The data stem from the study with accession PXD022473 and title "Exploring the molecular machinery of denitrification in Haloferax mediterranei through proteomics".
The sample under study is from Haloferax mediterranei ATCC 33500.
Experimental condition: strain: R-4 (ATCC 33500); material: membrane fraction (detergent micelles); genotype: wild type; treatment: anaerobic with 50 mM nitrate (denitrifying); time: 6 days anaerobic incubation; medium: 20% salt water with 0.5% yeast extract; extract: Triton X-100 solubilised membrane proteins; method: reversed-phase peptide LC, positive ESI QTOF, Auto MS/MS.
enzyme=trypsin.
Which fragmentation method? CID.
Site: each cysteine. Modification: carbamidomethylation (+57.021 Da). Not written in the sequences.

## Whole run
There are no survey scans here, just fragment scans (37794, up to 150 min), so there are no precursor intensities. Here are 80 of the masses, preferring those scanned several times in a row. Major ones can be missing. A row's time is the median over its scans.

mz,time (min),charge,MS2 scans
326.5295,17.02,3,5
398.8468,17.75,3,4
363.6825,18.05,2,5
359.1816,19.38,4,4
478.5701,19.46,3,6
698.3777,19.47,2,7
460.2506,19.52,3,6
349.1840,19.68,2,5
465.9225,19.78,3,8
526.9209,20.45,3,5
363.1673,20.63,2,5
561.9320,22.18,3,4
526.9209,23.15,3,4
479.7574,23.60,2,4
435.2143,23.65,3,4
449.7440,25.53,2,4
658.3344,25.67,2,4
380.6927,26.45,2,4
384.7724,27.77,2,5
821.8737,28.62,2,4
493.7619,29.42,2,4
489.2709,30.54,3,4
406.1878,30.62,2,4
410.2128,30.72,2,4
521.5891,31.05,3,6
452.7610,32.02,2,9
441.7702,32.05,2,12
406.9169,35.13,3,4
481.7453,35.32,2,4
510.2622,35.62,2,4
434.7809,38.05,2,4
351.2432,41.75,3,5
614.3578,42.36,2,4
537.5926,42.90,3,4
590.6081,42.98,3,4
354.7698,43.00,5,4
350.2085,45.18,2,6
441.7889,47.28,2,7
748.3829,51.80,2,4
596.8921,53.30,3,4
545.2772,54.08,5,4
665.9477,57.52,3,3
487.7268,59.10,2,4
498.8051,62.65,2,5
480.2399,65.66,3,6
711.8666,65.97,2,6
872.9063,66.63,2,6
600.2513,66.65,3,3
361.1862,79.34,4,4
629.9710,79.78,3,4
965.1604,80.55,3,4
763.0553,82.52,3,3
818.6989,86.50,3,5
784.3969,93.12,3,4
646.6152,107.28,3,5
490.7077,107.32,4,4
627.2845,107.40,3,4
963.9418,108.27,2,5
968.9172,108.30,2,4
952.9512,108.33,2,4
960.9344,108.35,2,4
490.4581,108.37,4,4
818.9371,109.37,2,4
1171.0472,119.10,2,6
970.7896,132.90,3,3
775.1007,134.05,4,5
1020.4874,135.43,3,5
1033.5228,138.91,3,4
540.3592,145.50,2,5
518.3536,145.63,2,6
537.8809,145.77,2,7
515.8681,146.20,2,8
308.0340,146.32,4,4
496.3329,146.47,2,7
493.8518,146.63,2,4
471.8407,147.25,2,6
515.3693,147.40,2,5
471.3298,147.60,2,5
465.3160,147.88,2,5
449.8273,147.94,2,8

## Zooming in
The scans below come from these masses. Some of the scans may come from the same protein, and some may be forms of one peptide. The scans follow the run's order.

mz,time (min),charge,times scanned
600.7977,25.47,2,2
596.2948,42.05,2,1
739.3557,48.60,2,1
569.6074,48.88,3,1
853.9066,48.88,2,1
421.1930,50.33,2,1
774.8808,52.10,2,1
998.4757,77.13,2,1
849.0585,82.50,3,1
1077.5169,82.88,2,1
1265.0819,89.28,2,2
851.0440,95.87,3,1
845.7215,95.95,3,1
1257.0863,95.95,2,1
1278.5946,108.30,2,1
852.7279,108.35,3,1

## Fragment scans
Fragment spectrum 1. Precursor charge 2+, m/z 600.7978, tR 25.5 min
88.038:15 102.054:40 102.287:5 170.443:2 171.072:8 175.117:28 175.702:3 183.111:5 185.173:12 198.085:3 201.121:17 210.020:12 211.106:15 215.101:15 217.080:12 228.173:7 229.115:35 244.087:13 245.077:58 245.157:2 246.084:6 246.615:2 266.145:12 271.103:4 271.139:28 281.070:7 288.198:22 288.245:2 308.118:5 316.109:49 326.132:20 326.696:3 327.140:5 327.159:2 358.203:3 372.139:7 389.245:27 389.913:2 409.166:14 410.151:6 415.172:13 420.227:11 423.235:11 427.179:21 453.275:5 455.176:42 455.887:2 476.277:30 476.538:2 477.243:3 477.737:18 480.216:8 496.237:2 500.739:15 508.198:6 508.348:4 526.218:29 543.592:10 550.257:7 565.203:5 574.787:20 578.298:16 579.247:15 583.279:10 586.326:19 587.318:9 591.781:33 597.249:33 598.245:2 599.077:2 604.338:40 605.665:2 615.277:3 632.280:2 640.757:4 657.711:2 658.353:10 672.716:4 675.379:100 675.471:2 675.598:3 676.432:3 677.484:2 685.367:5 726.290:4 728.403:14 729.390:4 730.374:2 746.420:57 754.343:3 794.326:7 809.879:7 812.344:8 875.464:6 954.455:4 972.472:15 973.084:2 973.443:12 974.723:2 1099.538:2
Fragment assignments: {"a1": 102.054, "y1": 175.117, "a2": 201.121, "b2-H2O": 211.106, "b2": 229.115, "internal-AAQ": 271.139, "y2": 288.198, "b3": 326.132, "y3": 389.245, "a4": 427.179, "b4": 455.176, "y4": 476.277, "y9-H2O^2": 477.737, "b5-H2O": 508.198, "b5": 526.218, "b6-H2O": 579.247, "y5-H2O": 586.326, "y5-NH3": 587.318, "prec-H2O^2": 591.781, "b6": 597.249, "y5": 604.338, "y6-NH3": 658.353, "y6": 675.379, "y7-H2O": 728.403, "y7-NH3": 729.390, "y7": 746.420, "b8-H2O": 794.326, "b8": 812.344, "y8": 875.464, "y9-H2O": 954.455, "y9": 972.472}
Rank 1: EVD(-h2o)EAAQSTLR, 90%
Source protein: Poly(3-hydroxyalkanoate) polymerase subunit PhaE (phaE, I3R9Z3)

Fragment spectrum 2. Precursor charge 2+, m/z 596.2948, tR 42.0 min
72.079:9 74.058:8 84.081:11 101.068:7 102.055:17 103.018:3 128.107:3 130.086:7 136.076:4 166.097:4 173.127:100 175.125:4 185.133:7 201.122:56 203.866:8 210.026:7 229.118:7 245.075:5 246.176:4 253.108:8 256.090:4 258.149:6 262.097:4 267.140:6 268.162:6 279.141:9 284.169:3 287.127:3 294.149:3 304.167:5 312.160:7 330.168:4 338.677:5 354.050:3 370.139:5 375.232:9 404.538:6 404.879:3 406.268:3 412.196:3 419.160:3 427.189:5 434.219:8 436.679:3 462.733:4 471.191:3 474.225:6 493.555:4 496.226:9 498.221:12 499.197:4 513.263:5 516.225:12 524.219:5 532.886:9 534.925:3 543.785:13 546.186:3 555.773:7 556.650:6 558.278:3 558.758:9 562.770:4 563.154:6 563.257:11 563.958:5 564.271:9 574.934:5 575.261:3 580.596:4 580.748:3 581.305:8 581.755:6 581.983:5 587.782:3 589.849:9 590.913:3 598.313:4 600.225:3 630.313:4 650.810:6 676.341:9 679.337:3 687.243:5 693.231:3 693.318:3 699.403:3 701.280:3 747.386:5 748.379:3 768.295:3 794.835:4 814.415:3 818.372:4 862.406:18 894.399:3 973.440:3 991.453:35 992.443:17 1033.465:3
Fragment assignments: {"immonium V": 72.079, "immonium T": 74.058, "immonium E": 102.055, "a2": 173.127, "b2": 201.122, "internal-VE": 229.118, "internal-ED": 245.075, "b3-H2O": 312.160, "b3": 330.168, "y5^2": 338.677, "b4-H2O": 427.189, "y3": 434.219, "y8^2": 496.226, "b5-H2O": 498.221, "b5": 516.225, "y4": 563.257, "prec-NH3^2": 587.782, "y5": 676.341, "y6": 747.386, "y7": 862.406, "y8-H2O": 973.440, "y8": 991.453}
Rank 1: TVEDALEMQR, 90%
Source protein: Poly(3-hydroxyalkanoate) polymerase subunit PhaE (phaE, I3R9Z3)

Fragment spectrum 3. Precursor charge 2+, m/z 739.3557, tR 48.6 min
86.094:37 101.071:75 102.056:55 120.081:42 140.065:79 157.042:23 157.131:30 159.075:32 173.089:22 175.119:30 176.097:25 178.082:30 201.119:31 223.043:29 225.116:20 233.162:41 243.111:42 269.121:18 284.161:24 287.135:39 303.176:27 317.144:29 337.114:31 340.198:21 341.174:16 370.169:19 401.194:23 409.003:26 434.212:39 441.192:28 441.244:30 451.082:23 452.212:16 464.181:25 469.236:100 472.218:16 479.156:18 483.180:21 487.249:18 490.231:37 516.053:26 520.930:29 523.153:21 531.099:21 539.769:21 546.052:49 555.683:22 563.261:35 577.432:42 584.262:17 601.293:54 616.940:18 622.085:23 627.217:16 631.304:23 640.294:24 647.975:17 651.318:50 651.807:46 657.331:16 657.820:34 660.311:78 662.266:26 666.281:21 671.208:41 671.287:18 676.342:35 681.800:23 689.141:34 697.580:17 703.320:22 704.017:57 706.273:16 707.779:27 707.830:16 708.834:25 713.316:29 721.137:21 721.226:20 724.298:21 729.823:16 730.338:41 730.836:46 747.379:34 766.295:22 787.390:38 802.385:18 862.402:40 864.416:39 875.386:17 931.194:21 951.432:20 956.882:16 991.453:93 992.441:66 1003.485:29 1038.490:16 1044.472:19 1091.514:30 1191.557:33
Against scan 2, the neutral mass is about 286.12 Da heavier. The peaks in common include that scan's y3, y4, y5, y6, y7 and y8. Moved by the same mass: scan 2's b2 to 487.249 (b5 here).
Fragment assignments: {"immonium L/I": 86.094, "immonium Q": 101.071, "b2": 159.075, "y1": 175.119, "b3-H2O": 269.121, "b3": 287.135, "y2": 303.176, "b4-H2O": 370.169, "y3": 434.212, "b5-H2O": 469.236, "b5": 487.249, "y4": 563.261, "y11-H2O^2": 651.318, "y11-NH3^2": 651.807, "y11^2": 660.311, "y5": 676.342, "b7-H2O": 713.316, "prec-H2O^2": 730.338, "prec-NH3^2": 730.836, "y6": 747.379, "y7": 862.402, "y8": 991.453, "b10": 1044.472, "y10": 1191.557}
Rank 1: TGQTVEDALEMQR, 99%
Source protein: Poly(3-hydroxyalkanoate) polymerase subunit PhaE (phaE, I3R9Z3)

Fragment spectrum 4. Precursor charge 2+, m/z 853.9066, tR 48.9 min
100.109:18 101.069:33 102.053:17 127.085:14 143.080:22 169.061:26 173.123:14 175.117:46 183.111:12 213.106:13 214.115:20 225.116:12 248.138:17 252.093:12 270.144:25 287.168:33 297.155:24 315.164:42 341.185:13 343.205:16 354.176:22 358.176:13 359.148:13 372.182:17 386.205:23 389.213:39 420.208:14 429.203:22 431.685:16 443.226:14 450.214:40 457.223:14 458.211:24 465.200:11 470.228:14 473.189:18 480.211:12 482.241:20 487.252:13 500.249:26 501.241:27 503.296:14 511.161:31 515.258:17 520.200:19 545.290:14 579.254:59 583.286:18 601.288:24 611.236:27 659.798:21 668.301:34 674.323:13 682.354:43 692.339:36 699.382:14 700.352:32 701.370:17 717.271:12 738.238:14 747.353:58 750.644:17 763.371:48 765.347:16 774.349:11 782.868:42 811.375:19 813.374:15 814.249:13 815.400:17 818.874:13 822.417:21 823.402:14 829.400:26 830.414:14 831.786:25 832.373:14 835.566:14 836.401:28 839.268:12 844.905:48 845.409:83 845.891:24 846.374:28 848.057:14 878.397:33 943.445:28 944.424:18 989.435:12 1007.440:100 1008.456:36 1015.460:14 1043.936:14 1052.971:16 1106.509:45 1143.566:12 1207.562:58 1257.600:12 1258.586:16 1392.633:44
Fragment assignments: {"immonium Q": 101.069, "immonium E": 102.053, "b2": 143.080, "y1": 175.117, "b3": 214.115, "a4": 287.168, "b4-H2O": 297.155, "b4": 315.164, "b5-H2O": 354.176, "b5": 372.182, "y3": 450.214, "b6-H2O": 482.241, "b6": 500.249, "y4": 579.254, "b7-H2O": 583.286, "b7": 601.288, "y11-NH3^2": 659.798, "y11^2": 668.301, "y5-H2O": 674.323, "b8-H2O": 682.354, "y5": 692.339, "b8": 700.352, "y13^2": 747.353, "y6": 763.371, "y14-NH3^2": 774.349, "y14^2": 782.868, "b9-H2O": 811.375, "b9": 829.400, "prec-H2O^2": 844.905, "prec-H2O^2 isotope": 845.409, "y7": 878.397, "y8-CH4SO": 943.445, "b10": 944.424, "y8-H2O": 989.435, "y8": 1007.440, "b11": 1015.460, "y9": 1106.509, "y10": 1207.562, "b13": 1257.600, "y12": 1392.633}
Rank 1: AAATGQTVEDALEM(ox)QR, 99%
Source protein: Poly(3-hydroxyalkanoate) polymerase subunit PhaE (phaE, I3R9Z3)

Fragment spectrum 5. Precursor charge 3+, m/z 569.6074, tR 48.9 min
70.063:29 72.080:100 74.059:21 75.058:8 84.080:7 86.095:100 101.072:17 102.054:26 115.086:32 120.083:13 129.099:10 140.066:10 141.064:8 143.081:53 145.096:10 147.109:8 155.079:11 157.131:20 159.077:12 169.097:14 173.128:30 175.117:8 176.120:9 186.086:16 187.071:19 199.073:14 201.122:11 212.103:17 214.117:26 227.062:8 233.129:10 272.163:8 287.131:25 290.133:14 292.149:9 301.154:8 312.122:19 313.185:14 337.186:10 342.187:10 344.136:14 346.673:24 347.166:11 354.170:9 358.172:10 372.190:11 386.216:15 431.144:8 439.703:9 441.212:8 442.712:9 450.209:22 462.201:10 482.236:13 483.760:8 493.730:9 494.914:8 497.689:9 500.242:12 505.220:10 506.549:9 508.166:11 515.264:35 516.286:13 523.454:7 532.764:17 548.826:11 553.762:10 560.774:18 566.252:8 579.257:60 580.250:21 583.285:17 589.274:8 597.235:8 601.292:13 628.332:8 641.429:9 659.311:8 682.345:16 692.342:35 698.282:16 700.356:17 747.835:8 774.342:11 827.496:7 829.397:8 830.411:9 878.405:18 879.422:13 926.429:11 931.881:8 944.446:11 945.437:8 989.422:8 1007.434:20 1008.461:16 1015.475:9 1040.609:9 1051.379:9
The same neutral mass as scan 4, in a different charge state and at about the same time. The peaks in common include that scan's b10, b11, y1, y3, y4, y5, y7 and y8.
Fragment assignments: {"immonium V": 72.080, "immonium T": 74.059, "immonium L/I": 86.095, "immonium Q": 101.072, "immonium E": 102.054, "a2": 115.086, "internal-TG-H2O": 141.064, "b2": 143.081, "internal-TG": 159.077, "internal-TV-CO": 173.128, "y1": 175.117, "internal-GQ": 186.086, "internal-DA": 187.071, "internal-TV": 201.122, "b3": 214.117, "y4^2": 290.133, "y5^2": 346.673, "b5-H2O": 354.170, "internal-ATGQ": 358.172, "b5": 372.190, "y3-CH4SO": 386.216, "y7^2": 439.703, "y3": 450.209, "b6-H2O": 482.236, "b6": 500.242, "y9^2": 553.762, "y4": 579.257, "b7-H2O": 583.285, "b7": 601.292, "y11-H2O^2": 659.311, "b8-H2O": 682.345, "y5": 692.342, "b8": 700.356, "y14-NH3^2": 774.342, "b9": 829.397, "y7": 878.405, "b10-H2O": 926.429, "b10": 944.446, "y8-H2O": 989.422, "y8": 1007.434, "b11": 1015.475}
Rank 1: AAATGQTVEDALEM(ox)QR, 99%
Source protein: Poly(3-hydroxyalkanoate) polymerase subunit PhaE (phaE, I3R9Z3)

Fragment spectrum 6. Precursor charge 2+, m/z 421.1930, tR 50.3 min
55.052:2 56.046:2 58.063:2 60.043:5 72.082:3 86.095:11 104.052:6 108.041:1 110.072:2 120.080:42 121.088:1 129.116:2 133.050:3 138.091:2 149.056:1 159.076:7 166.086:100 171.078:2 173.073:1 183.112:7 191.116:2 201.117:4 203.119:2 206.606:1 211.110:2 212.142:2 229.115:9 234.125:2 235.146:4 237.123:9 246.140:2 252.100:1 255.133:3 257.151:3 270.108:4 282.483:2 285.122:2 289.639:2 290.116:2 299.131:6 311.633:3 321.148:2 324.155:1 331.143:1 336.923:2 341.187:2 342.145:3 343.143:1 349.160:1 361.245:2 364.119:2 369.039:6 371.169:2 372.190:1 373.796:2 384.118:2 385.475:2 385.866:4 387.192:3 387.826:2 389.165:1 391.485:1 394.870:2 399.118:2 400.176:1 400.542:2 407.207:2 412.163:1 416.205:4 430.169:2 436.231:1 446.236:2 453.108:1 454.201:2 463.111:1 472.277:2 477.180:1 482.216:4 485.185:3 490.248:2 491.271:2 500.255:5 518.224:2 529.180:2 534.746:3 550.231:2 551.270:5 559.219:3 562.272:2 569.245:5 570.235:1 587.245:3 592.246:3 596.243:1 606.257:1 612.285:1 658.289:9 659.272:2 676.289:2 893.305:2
Fragment assignments: {"immonium S": 60.043, "immonium V": 72.082, "immonium M": 104.052, "immonium F": 120.080, "internal-GT": 159.076, "y1": 166.086, "b2-H2O": 211.110, "b2": 229.115, "y2": 237.123, "internal-MGT": 290.116, "y3": 324.155, "b3-H2O": 342.145, "y5": 482.216, "b5": 518.224, "b6-H2O": 587.245, "b7-H2O": 658.289, "b7": 676.289}
Rank 1: EVMGTSAF, 95%
Source protein: Poly(3-hydroxyalkanoate) polymerase subunit PhaE (phaE, I3R9Z3)

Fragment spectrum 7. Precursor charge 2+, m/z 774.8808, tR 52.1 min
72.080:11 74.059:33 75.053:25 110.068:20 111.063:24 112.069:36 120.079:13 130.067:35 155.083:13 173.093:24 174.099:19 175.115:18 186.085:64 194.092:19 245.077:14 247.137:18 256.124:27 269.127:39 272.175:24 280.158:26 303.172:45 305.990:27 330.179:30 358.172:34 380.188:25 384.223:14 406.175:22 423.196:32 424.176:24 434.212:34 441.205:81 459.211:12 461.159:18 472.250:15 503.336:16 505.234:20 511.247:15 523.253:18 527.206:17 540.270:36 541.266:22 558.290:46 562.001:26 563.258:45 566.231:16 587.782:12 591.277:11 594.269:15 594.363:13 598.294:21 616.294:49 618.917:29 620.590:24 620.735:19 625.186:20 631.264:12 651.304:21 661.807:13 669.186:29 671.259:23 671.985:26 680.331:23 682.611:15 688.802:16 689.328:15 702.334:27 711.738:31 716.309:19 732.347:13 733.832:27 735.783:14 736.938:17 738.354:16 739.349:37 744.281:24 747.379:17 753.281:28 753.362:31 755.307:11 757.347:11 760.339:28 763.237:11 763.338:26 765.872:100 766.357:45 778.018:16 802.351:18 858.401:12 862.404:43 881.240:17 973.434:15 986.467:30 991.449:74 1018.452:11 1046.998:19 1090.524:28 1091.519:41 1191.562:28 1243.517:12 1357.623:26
Compared with scan 3, the neutral mass is about 71.05 Da heavier. Shared peaks include that scan's y2, y3, y4, y6, y7, y8 and y10. Shifted by that mass: that scan's b5 to 558.290 (b6 here).
Fragment assignments: {"immonium V": 72.080, "immonium T": 74.059, "b2-H2O": 155.083, "b2": 173.093, "y2": 303.172, "a4": 330.179, "b4": 358.172, "y7-NH3^2": 423.196, "y3": 434.212, "b5-H2O": 441.205, "b5": 459.211, "b6-H2O": 540.270, "b6-NH3": 541.266, "b6": 558.290, "y4": 563.258, "y10-NH3^2": 587.782, "y11-H2O^2": 651.304, "y13^2": 739.349, "y6": 747.379, "prec-H2O^2": 765.872, "prec-NH3^2": 766.357, "b8": 802.351, "y7": 862.404, "y8-H2O": 973.434, "b10": 986.467, "y8": 991.449, "y9": 1090.524, "y10": 1191.562}
Rank 1: ATGQTVEDALEMQR, 90%
Source protein: Poly(3-hydroxyalkanoate) polymerase subunit PhaE (phaE, I3R9Z3)

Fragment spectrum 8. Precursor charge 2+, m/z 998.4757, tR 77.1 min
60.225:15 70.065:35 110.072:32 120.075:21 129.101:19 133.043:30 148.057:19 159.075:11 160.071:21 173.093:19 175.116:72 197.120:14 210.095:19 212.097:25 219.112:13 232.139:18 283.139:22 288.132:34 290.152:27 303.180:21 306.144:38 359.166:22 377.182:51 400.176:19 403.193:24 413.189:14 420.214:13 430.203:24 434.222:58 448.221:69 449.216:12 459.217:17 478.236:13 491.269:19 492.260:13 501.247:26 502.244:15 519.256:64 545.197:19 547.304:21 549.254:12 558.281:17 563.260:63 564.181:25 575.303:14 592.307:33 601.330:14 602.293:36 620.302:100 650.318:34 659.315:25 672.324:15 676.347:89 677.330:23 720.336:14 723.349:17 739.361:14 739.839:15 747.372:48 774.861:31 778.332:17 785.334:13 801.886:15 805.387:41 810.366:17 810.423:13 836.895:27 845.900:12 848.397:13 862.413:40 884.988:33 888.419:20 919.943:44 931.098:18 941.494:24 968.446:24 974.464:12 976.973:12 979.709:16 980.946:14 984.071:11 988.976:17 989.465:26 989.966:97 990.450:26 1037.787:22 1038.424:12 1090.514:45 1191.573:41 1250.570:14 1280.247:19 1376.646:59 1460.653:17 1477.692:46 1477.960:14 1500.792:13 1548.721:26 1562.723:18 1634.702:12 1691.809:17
Against scan 7, this peptide measures about 447.19 Da heavier. Shared peaks include that scan's y2, y3, y4, y6, y7, y9, y10 and y13^2.
Fragment assignments: {"b2": 159.075, "internal-AT": 173.093, "y1": 175.116, "internal-AF": 219.112, "b3-H2O": 288.132, "internal-AFA": 290.152, "y2": 303.180, "b3": 306.144, "b4-H2O": 359.166, "b4": 377.182, "b5-H2O": 430.203, "y3": 434.222, "b5": 448.221, "b6-H2O": 501.247, "b6": 519.256, "y4": 563.260, "a7": 592.307, "b7-H2O": 602.293, "b7": 620.302, "b8-H2O": 659.315, "y5": 676.347, "b8": 677.330, "y13^2": 739.361, "y6": 747.372, "y14^2": 774.861, "y15-NH3^2": 801.886, "b9": 805.387, "y16-H2O^2": 836.895, "y16^2": 845.900, "y7": 862.413, "b10-H2O": 888.419, "prec-H2O^2": 989.465, "prec-NH3^2": 989.966, "y9": 1090.514, "y10": 1191.573, "y12": 1376.646, "y13-NH3": 1460.653, "y13": 1477.692, "y14": 1548.721, "b16": 1562.723}
Rank 1: SAFAAATGQTVEDALEMQR, 99%
Source protein: Poly(3-hydroxyalkanoate) polymerase subunit PhaE (phaE, I3R9Z3)

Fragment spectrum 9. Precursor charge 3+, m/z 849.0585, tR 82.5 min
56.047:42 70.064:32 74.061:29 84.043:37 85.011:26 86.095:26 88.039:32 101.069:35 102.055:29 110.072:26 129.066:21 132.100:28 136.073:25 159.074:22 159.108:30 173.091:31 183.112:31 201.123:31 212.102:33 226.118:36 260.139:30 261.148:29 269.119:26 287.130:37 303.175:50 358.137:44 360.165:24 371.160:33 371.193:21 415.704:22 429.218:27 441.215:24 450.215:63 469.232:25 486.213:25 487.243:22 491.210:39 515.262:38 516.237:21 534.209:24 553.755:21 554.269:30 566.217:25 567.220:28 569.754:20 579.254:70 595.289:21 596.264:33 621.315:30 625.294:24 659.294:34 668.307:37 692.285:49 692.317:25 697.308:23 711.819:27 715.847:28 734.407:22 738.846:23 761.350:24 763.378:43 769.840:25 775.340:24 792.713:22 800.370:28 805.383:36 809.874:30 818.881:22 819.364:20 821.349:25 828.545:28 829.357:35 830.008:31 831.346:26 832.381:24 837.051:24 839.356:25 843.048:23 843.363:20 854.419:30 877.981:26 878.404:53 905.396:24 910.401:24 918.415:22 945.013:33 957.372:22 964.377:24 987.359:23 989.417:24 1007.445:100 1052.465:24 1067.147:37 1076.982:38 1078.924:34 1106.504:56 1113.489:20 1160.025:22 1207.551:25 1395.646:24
Relative to scan 5, the neutral mass is about 838.35 Da heavier. Recurring here: that scan's y3, y4, y7, y8 and y9^2. Moved by the same mass: scan 5's b3 to 1052.465 (b11 here).
Fragment assignments: {"immonium T": 74.061, "immonium E-H2O": 84.043, "immonium L/I": 86.095, "immonium D": 88.039, "immonium Q": 101.069, "a1": 102.055, "a2": 201.123, "y2": 303.175, "b3-H2O": 358.137, "y3": 450.215, "y9^2": 553.755, "y4": 579.254, "y10-H2O^2": 595.289, "y11-H2O^2": 659.294, "y11^2": 668.307, "b7": 692.285, "y13-NH3^2": 738.846, "y6": 763.378, "y15-NH3^2": 809.874, "b8-H2O": 821.349, "b8": 839.356, "prec-H2O^3": 843.048, "prec-NH3^3": 843.363, "y7": 878.404, "b9": 910.401, "y17-H2O^2": 918.415, "y8-H2O": 989.417, "y8": 1007.445, "b11": 1052.465, "y21-NH3^2": 1076.982, "y9": 1106.504, "y10": 1207.551}
Rank 1: EVM(ox)GTSAFAAATGQTVEDALEM(ox)QR, 99%
Source protein: Poly(3-hydroxyalkanoate) polymerase subunit PhaE (phaE, I3R9Z3)

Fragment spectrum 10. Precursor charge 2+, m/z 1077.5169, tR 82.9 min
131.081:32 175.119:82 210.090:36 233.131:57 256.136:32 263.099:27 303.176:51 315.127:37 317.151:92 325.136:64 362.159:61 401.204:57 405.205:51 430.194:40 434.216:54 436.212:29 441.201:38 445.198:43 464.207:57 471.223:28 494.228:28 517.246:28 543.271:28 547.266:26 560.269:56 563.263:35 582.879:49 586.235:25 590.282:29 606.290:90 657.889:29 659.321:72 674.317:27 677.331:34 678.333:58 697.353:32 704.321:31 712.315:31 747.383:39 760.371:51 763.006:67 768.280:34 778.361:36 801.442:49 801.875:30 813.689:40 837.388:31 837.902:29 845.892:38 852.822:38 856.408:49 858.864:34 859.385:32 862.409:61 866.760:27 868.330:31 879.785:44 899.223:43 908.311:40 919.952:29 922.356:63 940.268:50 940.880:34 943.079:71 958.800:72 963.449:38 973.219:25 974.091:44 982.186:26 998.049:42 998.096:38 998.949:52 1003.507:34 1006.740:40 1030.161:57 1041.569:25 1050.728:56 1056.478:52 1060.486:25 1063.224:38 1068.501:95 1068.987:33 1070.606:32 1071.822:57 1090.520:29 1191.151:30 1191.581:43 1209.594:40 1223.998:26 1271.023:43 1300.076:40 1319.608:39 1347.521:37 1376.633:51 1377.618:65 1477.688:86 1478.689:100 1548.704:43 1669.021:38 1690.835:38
Against scan 8, the neutral mass is about 158.08 Da heavier. The peaks in common include scan 8's y6, y7, y9, y10, y12, y13, y14 and y16^2. Moved by the same mass: that scan's b2 to 317.151 (b4 here), b5 to 606.290 (b7 here), b6 to 677.331 (b8 here), b9 to 963.449 (b11 here).
Fragment assignments: {"a2": 131.081, "y1": 175.119, "y2": 303.176, "b4": 317.151, "y3": 434.216, "b5": 464.207, "b6-H2O": 517.246, "y4": 563.263, "b7": 606.290, "b8-H2O": 659.321, "b8": 677.331, "y6": 747.383, "b9-H2O": 760.371, "b9": 778.361, "y15-NH3^2": 801.875, "y16-NH3^2": 837.388, "y16^2": 845.892, "y7": 862.409, "b11": 963.449, "prec-H2O^2": 1068.501, "prec-NH3^2": 1068.987, "y9": 1090.520, "y10": 1191.581, "y11": 1319.608, "y12": 1376.633, "y13": 1477.688, "b16": 1478.689, "y14": 1548.704, "y16": 1690.835}
Rank 1: GTSAFAAATGQTVEDALEMQR, 99%
Source protein: Poly(3-hydroxyalkanoate) polymerase subunit PhaE (phaE, I3R9Z3)

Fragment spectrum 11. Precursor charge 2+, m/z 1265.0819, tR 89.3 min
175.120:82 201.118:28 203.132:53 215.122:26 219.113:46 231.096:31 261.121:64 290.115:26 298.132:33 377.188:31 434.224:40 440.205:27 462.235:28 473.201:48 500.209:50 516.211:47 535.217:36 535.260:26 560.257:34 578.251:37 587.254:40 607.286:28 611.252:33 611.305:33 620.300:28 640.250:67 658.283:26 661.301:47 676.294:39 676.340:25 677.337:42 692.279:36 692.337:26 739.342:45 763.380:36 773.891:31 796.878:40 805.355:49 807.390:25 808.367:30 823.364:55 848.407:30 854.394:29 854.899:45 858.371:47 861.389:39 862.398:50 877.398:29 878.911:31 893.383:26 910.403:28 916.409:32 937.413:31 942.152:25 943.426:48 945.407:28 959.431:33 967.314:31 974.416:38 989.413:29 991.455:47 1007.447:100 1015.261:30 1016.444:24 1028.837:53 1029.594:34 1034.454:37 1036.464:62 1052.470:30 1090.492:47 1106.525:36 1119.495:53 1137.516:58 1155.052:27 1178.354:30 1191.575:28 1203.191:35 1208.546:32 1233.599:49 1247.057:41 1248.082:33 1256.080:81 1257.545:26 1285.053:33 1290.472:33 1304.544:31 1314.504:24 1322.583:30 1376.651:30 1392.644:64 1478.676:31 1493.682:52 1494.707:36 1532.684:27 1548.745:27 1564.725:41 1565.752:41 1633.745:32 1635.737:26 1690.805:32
Against scan 9, the neutral mass is about 16.00 Da lighter. Shared peaks include scan 9's y6, y8 and y9. Shifted by that mass: that scan's b7 to 676.294, b8 to 823.364, b11 to 1036.464.
Fragment assignments: {"y1": 175.120, "internal-MGT": 290.115, "b5-H2O": 500.209, "b6-H2O": 587.254, "b7-H2O": 658.283, "b7": 676.294, "y5": 692.337, "y6": 763.380, "b8-H2O": 805.355, "b8": 823.364, "y7-NH3": 861.389, "y8": 1007.447, "b11": 1036.464, "y9": 1106.525, "b12-H2O": 1119.495, "b12": 1137.516, "y23-H2O^2": 1191.575, "prec-H2O^2": 1256.080, "b14": 1322.583, "y12": 1392.644, "y13": 1493.682, "y14": 1564.725, "b17-H2O": 1633.745, "y15": 1635.737}
Rank 1: EVMGTSAFAAATGQTVEDALEM(ox)QR, 99%
Source protein: Poly(3-hydroxyalkanoate) polymerase subunit PhaE (phaE, I3R9Z3)

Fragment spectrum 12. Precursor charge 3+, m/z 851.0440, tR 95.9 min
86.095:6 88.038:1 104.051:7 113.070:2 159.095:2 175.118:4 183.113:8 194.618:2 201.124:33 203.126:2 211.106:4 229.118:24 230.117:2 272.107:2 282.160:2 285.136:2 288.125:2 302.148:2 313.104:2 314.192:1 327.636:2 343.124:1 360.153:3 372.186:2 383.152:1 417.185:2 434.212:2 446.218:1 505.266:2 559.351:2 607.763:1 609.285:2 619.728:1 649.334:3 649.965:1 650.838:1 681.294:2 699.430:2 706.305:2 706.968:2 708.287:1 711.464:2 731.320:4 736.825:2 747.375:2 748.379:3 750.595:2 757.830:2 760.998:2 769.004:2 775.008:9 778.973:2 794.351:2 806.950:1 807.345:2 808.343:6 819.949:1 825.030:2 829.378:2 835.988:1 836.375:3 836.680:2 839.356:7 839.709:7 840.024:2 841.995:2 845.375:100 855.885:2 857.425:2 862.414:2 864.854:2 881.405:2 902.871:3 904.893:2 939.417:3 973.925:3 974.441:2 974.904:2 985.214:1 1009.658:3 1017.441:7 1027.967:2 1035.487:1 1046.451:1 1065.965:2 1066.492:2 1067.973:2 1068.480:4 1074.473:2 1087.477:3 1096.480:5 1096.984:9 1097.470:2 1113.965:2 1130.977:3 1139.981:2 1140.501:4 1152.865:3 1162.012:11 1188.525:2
Fragment assignments: none made
Rank 1: not identified

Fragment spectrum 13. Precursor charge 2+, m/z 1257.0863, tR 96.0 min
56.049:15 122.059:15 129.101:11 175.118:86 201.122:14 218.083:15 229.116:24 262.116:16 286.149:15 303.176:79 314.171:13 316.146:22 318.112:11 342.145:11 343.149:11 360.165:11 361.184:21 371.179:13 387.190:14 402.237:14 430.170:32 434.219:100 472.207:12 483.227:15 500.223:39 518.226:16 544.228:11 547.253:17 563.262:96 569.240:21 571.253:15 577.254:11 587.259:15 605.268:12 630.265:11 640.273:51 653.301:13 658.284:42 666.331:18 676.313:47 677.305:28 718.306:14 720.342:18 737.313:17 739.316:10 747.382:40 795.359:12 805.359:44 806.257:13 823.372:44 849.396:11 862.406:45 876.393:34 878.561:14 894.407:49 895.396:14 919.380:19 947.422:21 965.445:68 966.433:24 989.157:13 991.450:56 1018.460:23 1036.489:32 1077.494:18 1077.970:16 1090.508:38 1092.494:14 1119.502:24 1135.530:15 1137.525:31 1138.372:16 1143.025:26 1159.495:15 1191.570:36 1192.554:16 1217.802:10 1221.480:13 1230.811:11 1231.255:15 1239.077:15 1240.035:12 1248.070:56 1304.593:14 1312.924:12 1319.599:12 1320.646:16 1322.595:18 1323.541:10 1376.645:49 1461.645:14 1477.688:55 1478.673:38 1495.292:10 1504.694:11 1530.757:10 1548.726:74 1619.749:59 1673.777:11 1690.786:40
Compared with scan 11, the neutral mass is about 15.99 Da lighter. Recurring here: that scan's b8, b12, b14 and y1. Moved by the same mass: that scan's y6 to 747.382, y8 to 991.450, y12 to 1376.645, y13 to 1477.688, y14 to 1548.726.
Fragment assignments: {"y1": 175.118, "a2": 201.122, "b2": 229.116, "y2-NH3": 286.149, "y2": 303.176, "internal-ALE": 314.171, "b3-H2O": 342.145, "b3": 360.165, "internal-AFAA": 361.184, "y3": 434.219, "b5-H2O": 500.223, "b5": 518.226, "y4": 563.262, "b6-H2O": 587.259, "b6": 605.268, "b7-H2O": 658.284, "y6": 747.382, "b8-H2O": 805.359, "b8": 823.372, "y7": 862.406, "b9-H2O": 876.393, "b9": 894.407, "b10-H2O": 947.422, "b10": 965.445, "y8": 991.450, "b11-H2O": 1018.460, "b11": 1036.489, "y21^2": 1077.494, "y9": 1090.508, "b12-H2O": 1119.502, "b12": 1137.525, "y22^2": 1143.025, "y10": 1191.570, "y23^2": 1192.554, "prec-H2O^2": 1248.070, "b14-H2O": 1304.593, "b14": 1322.595, "y12": 1376.645, "y13": 1477.688, "b16-H2O": 1504.694, "y14": 1548.726, "y15": 1619.749, "y16-NH3": 1673.777, "y16": 1690.786}
Rank 1: EVMGTSAFAAATGQTVEDALEMQR, 99%
Source protein: Poly(3-hydroxyalkanoate) polymerase subunit PhaE (phaE, I3R9Z3)

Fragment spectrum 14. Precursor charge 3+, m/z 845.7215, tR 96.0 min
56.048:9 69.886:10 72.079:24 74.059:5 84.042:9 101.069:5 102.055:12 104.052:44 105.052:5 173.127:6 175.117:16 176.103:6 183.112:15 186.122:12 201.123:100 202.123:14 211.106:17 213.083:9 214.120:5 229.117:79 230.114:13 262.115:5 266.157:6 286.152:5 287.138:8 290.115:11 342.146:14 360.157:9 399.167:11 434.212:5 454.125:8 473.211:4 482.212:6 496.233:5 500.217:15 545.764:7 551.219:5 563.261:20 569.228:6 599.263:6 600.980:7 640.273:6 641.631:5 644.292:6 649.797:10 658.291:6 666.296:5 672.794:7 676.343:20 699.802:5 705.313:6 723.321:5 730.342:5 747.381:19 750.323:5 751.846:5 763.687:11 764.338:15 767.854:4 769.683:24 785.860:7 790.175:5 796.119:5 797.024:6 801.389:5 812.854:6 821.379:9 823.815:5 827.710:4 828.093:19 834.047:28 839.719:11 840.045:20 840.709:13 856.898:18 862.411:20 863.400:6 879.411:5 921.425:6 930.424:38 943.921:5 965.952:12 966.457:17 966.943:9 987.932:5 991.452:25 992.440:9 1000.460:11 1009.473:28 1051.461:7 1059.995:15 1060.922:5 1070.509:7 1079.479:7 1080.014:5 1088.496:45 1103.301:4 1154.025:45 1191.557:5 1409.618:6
Fragment assignments: none made
Rank 1: no peptide assigned

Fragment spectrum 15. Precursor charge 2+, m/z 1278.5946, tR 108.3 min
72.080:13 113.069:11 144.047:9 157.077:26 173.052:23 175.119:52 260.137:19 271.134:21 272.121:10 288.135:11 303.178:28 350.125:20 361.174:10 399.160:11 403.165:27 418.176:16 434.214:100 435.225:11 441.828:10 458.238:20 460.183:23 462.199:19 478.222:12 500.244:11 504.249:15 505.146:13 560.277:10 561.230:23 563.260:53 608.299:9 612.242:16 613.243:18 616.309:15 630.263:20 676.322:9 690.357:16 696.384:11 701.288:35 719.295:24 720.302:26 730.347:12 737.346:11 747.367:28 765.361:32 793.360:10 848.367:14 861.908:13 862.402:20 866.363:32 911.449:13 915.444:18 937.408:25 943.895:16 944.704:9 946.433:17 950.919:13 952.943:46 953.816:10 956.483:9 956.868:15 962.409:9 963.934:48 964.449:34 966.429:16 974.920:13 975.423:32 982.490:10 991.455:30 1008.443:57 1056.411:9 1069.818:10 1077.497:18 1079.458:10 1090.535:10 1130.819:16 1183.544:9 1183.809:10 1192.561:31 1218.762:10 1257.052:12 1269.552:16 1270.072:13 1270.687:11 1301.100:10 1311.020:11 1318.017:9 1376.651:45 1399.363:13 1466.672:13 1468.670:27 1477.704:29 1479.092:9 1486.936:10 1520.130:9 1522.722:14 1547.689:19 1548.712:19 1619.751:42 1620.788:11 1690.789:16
Against scan 13, this peptide measures about 43.02 Da heavier. Shared peaks include that scan's y8, y12, y13, y14, y15, y16, y21^2 and y23^2. Shifted by that mass: scan 13's b5 to 561.230, b9 to 937.408, b10 to 1008.443.
Fragment assignments: {"immonium V": 72.080, "b1": 173.052, "y1": 175.119, "b2": 272.121, "internal-VMG": 288.135, "y2": 303.178, "b3": 403.165, "y3": 434.214, "b4": 460.183, "b5": 561.230, "y4": 563.260, "b6-H2O": 630.263, "b7-H2O": 701.288, "b7": 719.295, "y6-NH3": 730.347, "y6": 747.367, "b8-H2O": 848.367, "y7": 862.402, "b8": 866.363, "b9": 937.408, "y18-NH3^2": 946.433, "y8": 991.455, "b10": 1008.443, "y21^2": 1077.497, "b11": 1079.458, "y9": 1090.535, "y23-H2O^2": 1183.544, "y23^2": 1192.561, "prec-H2O^2": 1269.552, "prec-NH3^2": 1270.072, "y12": 1376.651, "b15": 1466.672, "y13": 1477.704, "b16-H2O": 1547.689, "y14": 1548.712, "y15": 1619.751, "y16": 1690.789}
Rank 1: (carb)-EVMGTSAFAAATGQTVEDALEMQR, 90%
Source protein: Poly(3-hydroxyalkanoate) polymerase subunit PhaE (phaE, I3R9Z3)

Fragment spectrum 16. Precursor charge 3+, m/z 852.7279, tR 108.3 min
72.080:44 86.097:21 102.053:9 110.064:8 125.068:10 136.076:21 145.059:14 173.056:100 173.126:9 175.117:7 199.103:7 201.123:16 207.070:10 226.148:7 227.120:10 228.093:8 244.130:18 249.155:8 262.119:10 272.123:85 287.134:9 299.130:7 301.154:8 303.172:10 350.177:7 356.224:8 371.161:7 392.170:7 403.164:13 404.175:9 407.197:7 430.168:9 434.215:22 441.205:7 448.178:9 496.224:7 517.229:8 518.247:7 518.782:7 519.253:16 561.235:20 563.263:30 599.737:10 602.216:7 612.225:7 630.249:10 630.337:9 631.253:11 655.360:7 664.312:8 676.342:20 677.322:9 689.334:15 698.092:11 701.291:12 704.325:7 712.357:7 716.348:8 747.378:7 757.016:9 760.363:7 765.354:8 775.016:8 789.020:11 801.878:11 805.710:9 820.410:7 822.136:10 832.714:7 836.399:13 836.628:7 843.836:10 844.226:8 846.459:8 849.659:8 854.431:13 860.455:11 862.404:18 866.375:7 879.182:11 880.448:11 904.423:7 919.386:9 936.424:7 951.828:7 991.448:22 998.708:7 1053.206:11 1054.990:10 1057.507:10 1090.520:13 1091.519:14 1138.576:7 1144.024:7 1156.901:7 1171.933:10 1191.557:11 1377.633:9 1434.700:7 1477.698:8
Same neutral mass as scan 15, at another charge and at about the same time. The peaks in common include that scan's y2, y3, y4, y6, y7, y8, y9 and y13.
Fragment assignments: {"immonium V": 72.080, "immonium L/I": 86.097, "a1": 145.059, "b1": 173.056, "y1": 175.117, "internal-TV": 201.123, "a2": 244.130, "b2": 272.123, "internal-TGQ": 287.134, "y2": 303.172, "b3": 403.164, "y3": 434.215, "y8^2": 496.224, "b5": 561.235, "y4": 563.263, "b6-H2O": 630.249, "y5": 676.342, "b7-H2O": 701.291, "y6": 747.378, "y15-NH3^2": 801.878, "y7": 862.404, "b8": 866.375, "b9-H2O": 919.386, "y8": 991.448, "y9": 1090.520, "y9 isotope": 1091.519, "y10": 1191.557, "y13": 1477.698}
Rank 1: (carb)-EVMGTSAFAAATGQTVEDALEMQR, 90%
Source protein: Poly(3-hydroxyalkanoate) polymerase subunit PhaE (phaE, I3R9Z3)

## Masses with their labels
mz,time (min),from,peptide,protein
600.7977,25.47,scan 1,EVD(-h2o)EAAQSTLR,phaE
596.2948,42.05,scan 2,TVEDALEMQR,phaE
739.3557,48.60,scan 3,TGQTVEDALEMQR,phaE
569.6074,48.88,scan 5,AAATGQTVEDALEM(ox)QR,phaE
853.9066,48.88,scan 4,AAATGQTVEDALEM(ox)QR,phaE
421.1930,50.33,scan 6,EVMGTSAF,phaE
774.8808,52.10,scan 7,ATGQTVEDALEMQR,phaE
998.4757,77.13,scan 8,SAFAAATGQTVEDALEMQR,phaE
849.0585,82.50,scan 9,EVM(ox)GTSAFAAATGQTVEDALEM(ox)QR,phaE
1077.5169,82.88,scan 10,GTSAFAAATGQTVEDALEMQR,phaE
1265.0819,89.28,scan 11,EVMGTSAFAAATGQTVEDALEM(ox)QR,phaE
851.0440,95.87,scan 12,unlabelled,-
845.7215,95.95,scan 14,unlabelled,-
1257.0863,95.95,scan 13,EVMGTSAFAAATGQTVEDALEMQR,phaE
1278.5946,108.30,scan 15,(carb)-EVMGTSAFAAATGQTVEDALEMQR,phaE
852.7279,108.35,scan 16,(carb)-EVMGTSAFAAATGQTVEDALEMQR,phaE

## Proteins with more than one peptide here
- Scans 1, 2, 3, 4, 5, 6, 7, 8, 9, 10, 11, 13, 15 and 16: 9 peptides of Poly(3-hydroxyalkanoate) polymerase subunit PhaE (phaE, I3R9Z3). These scans cover residues 106-140 of its 182 residues.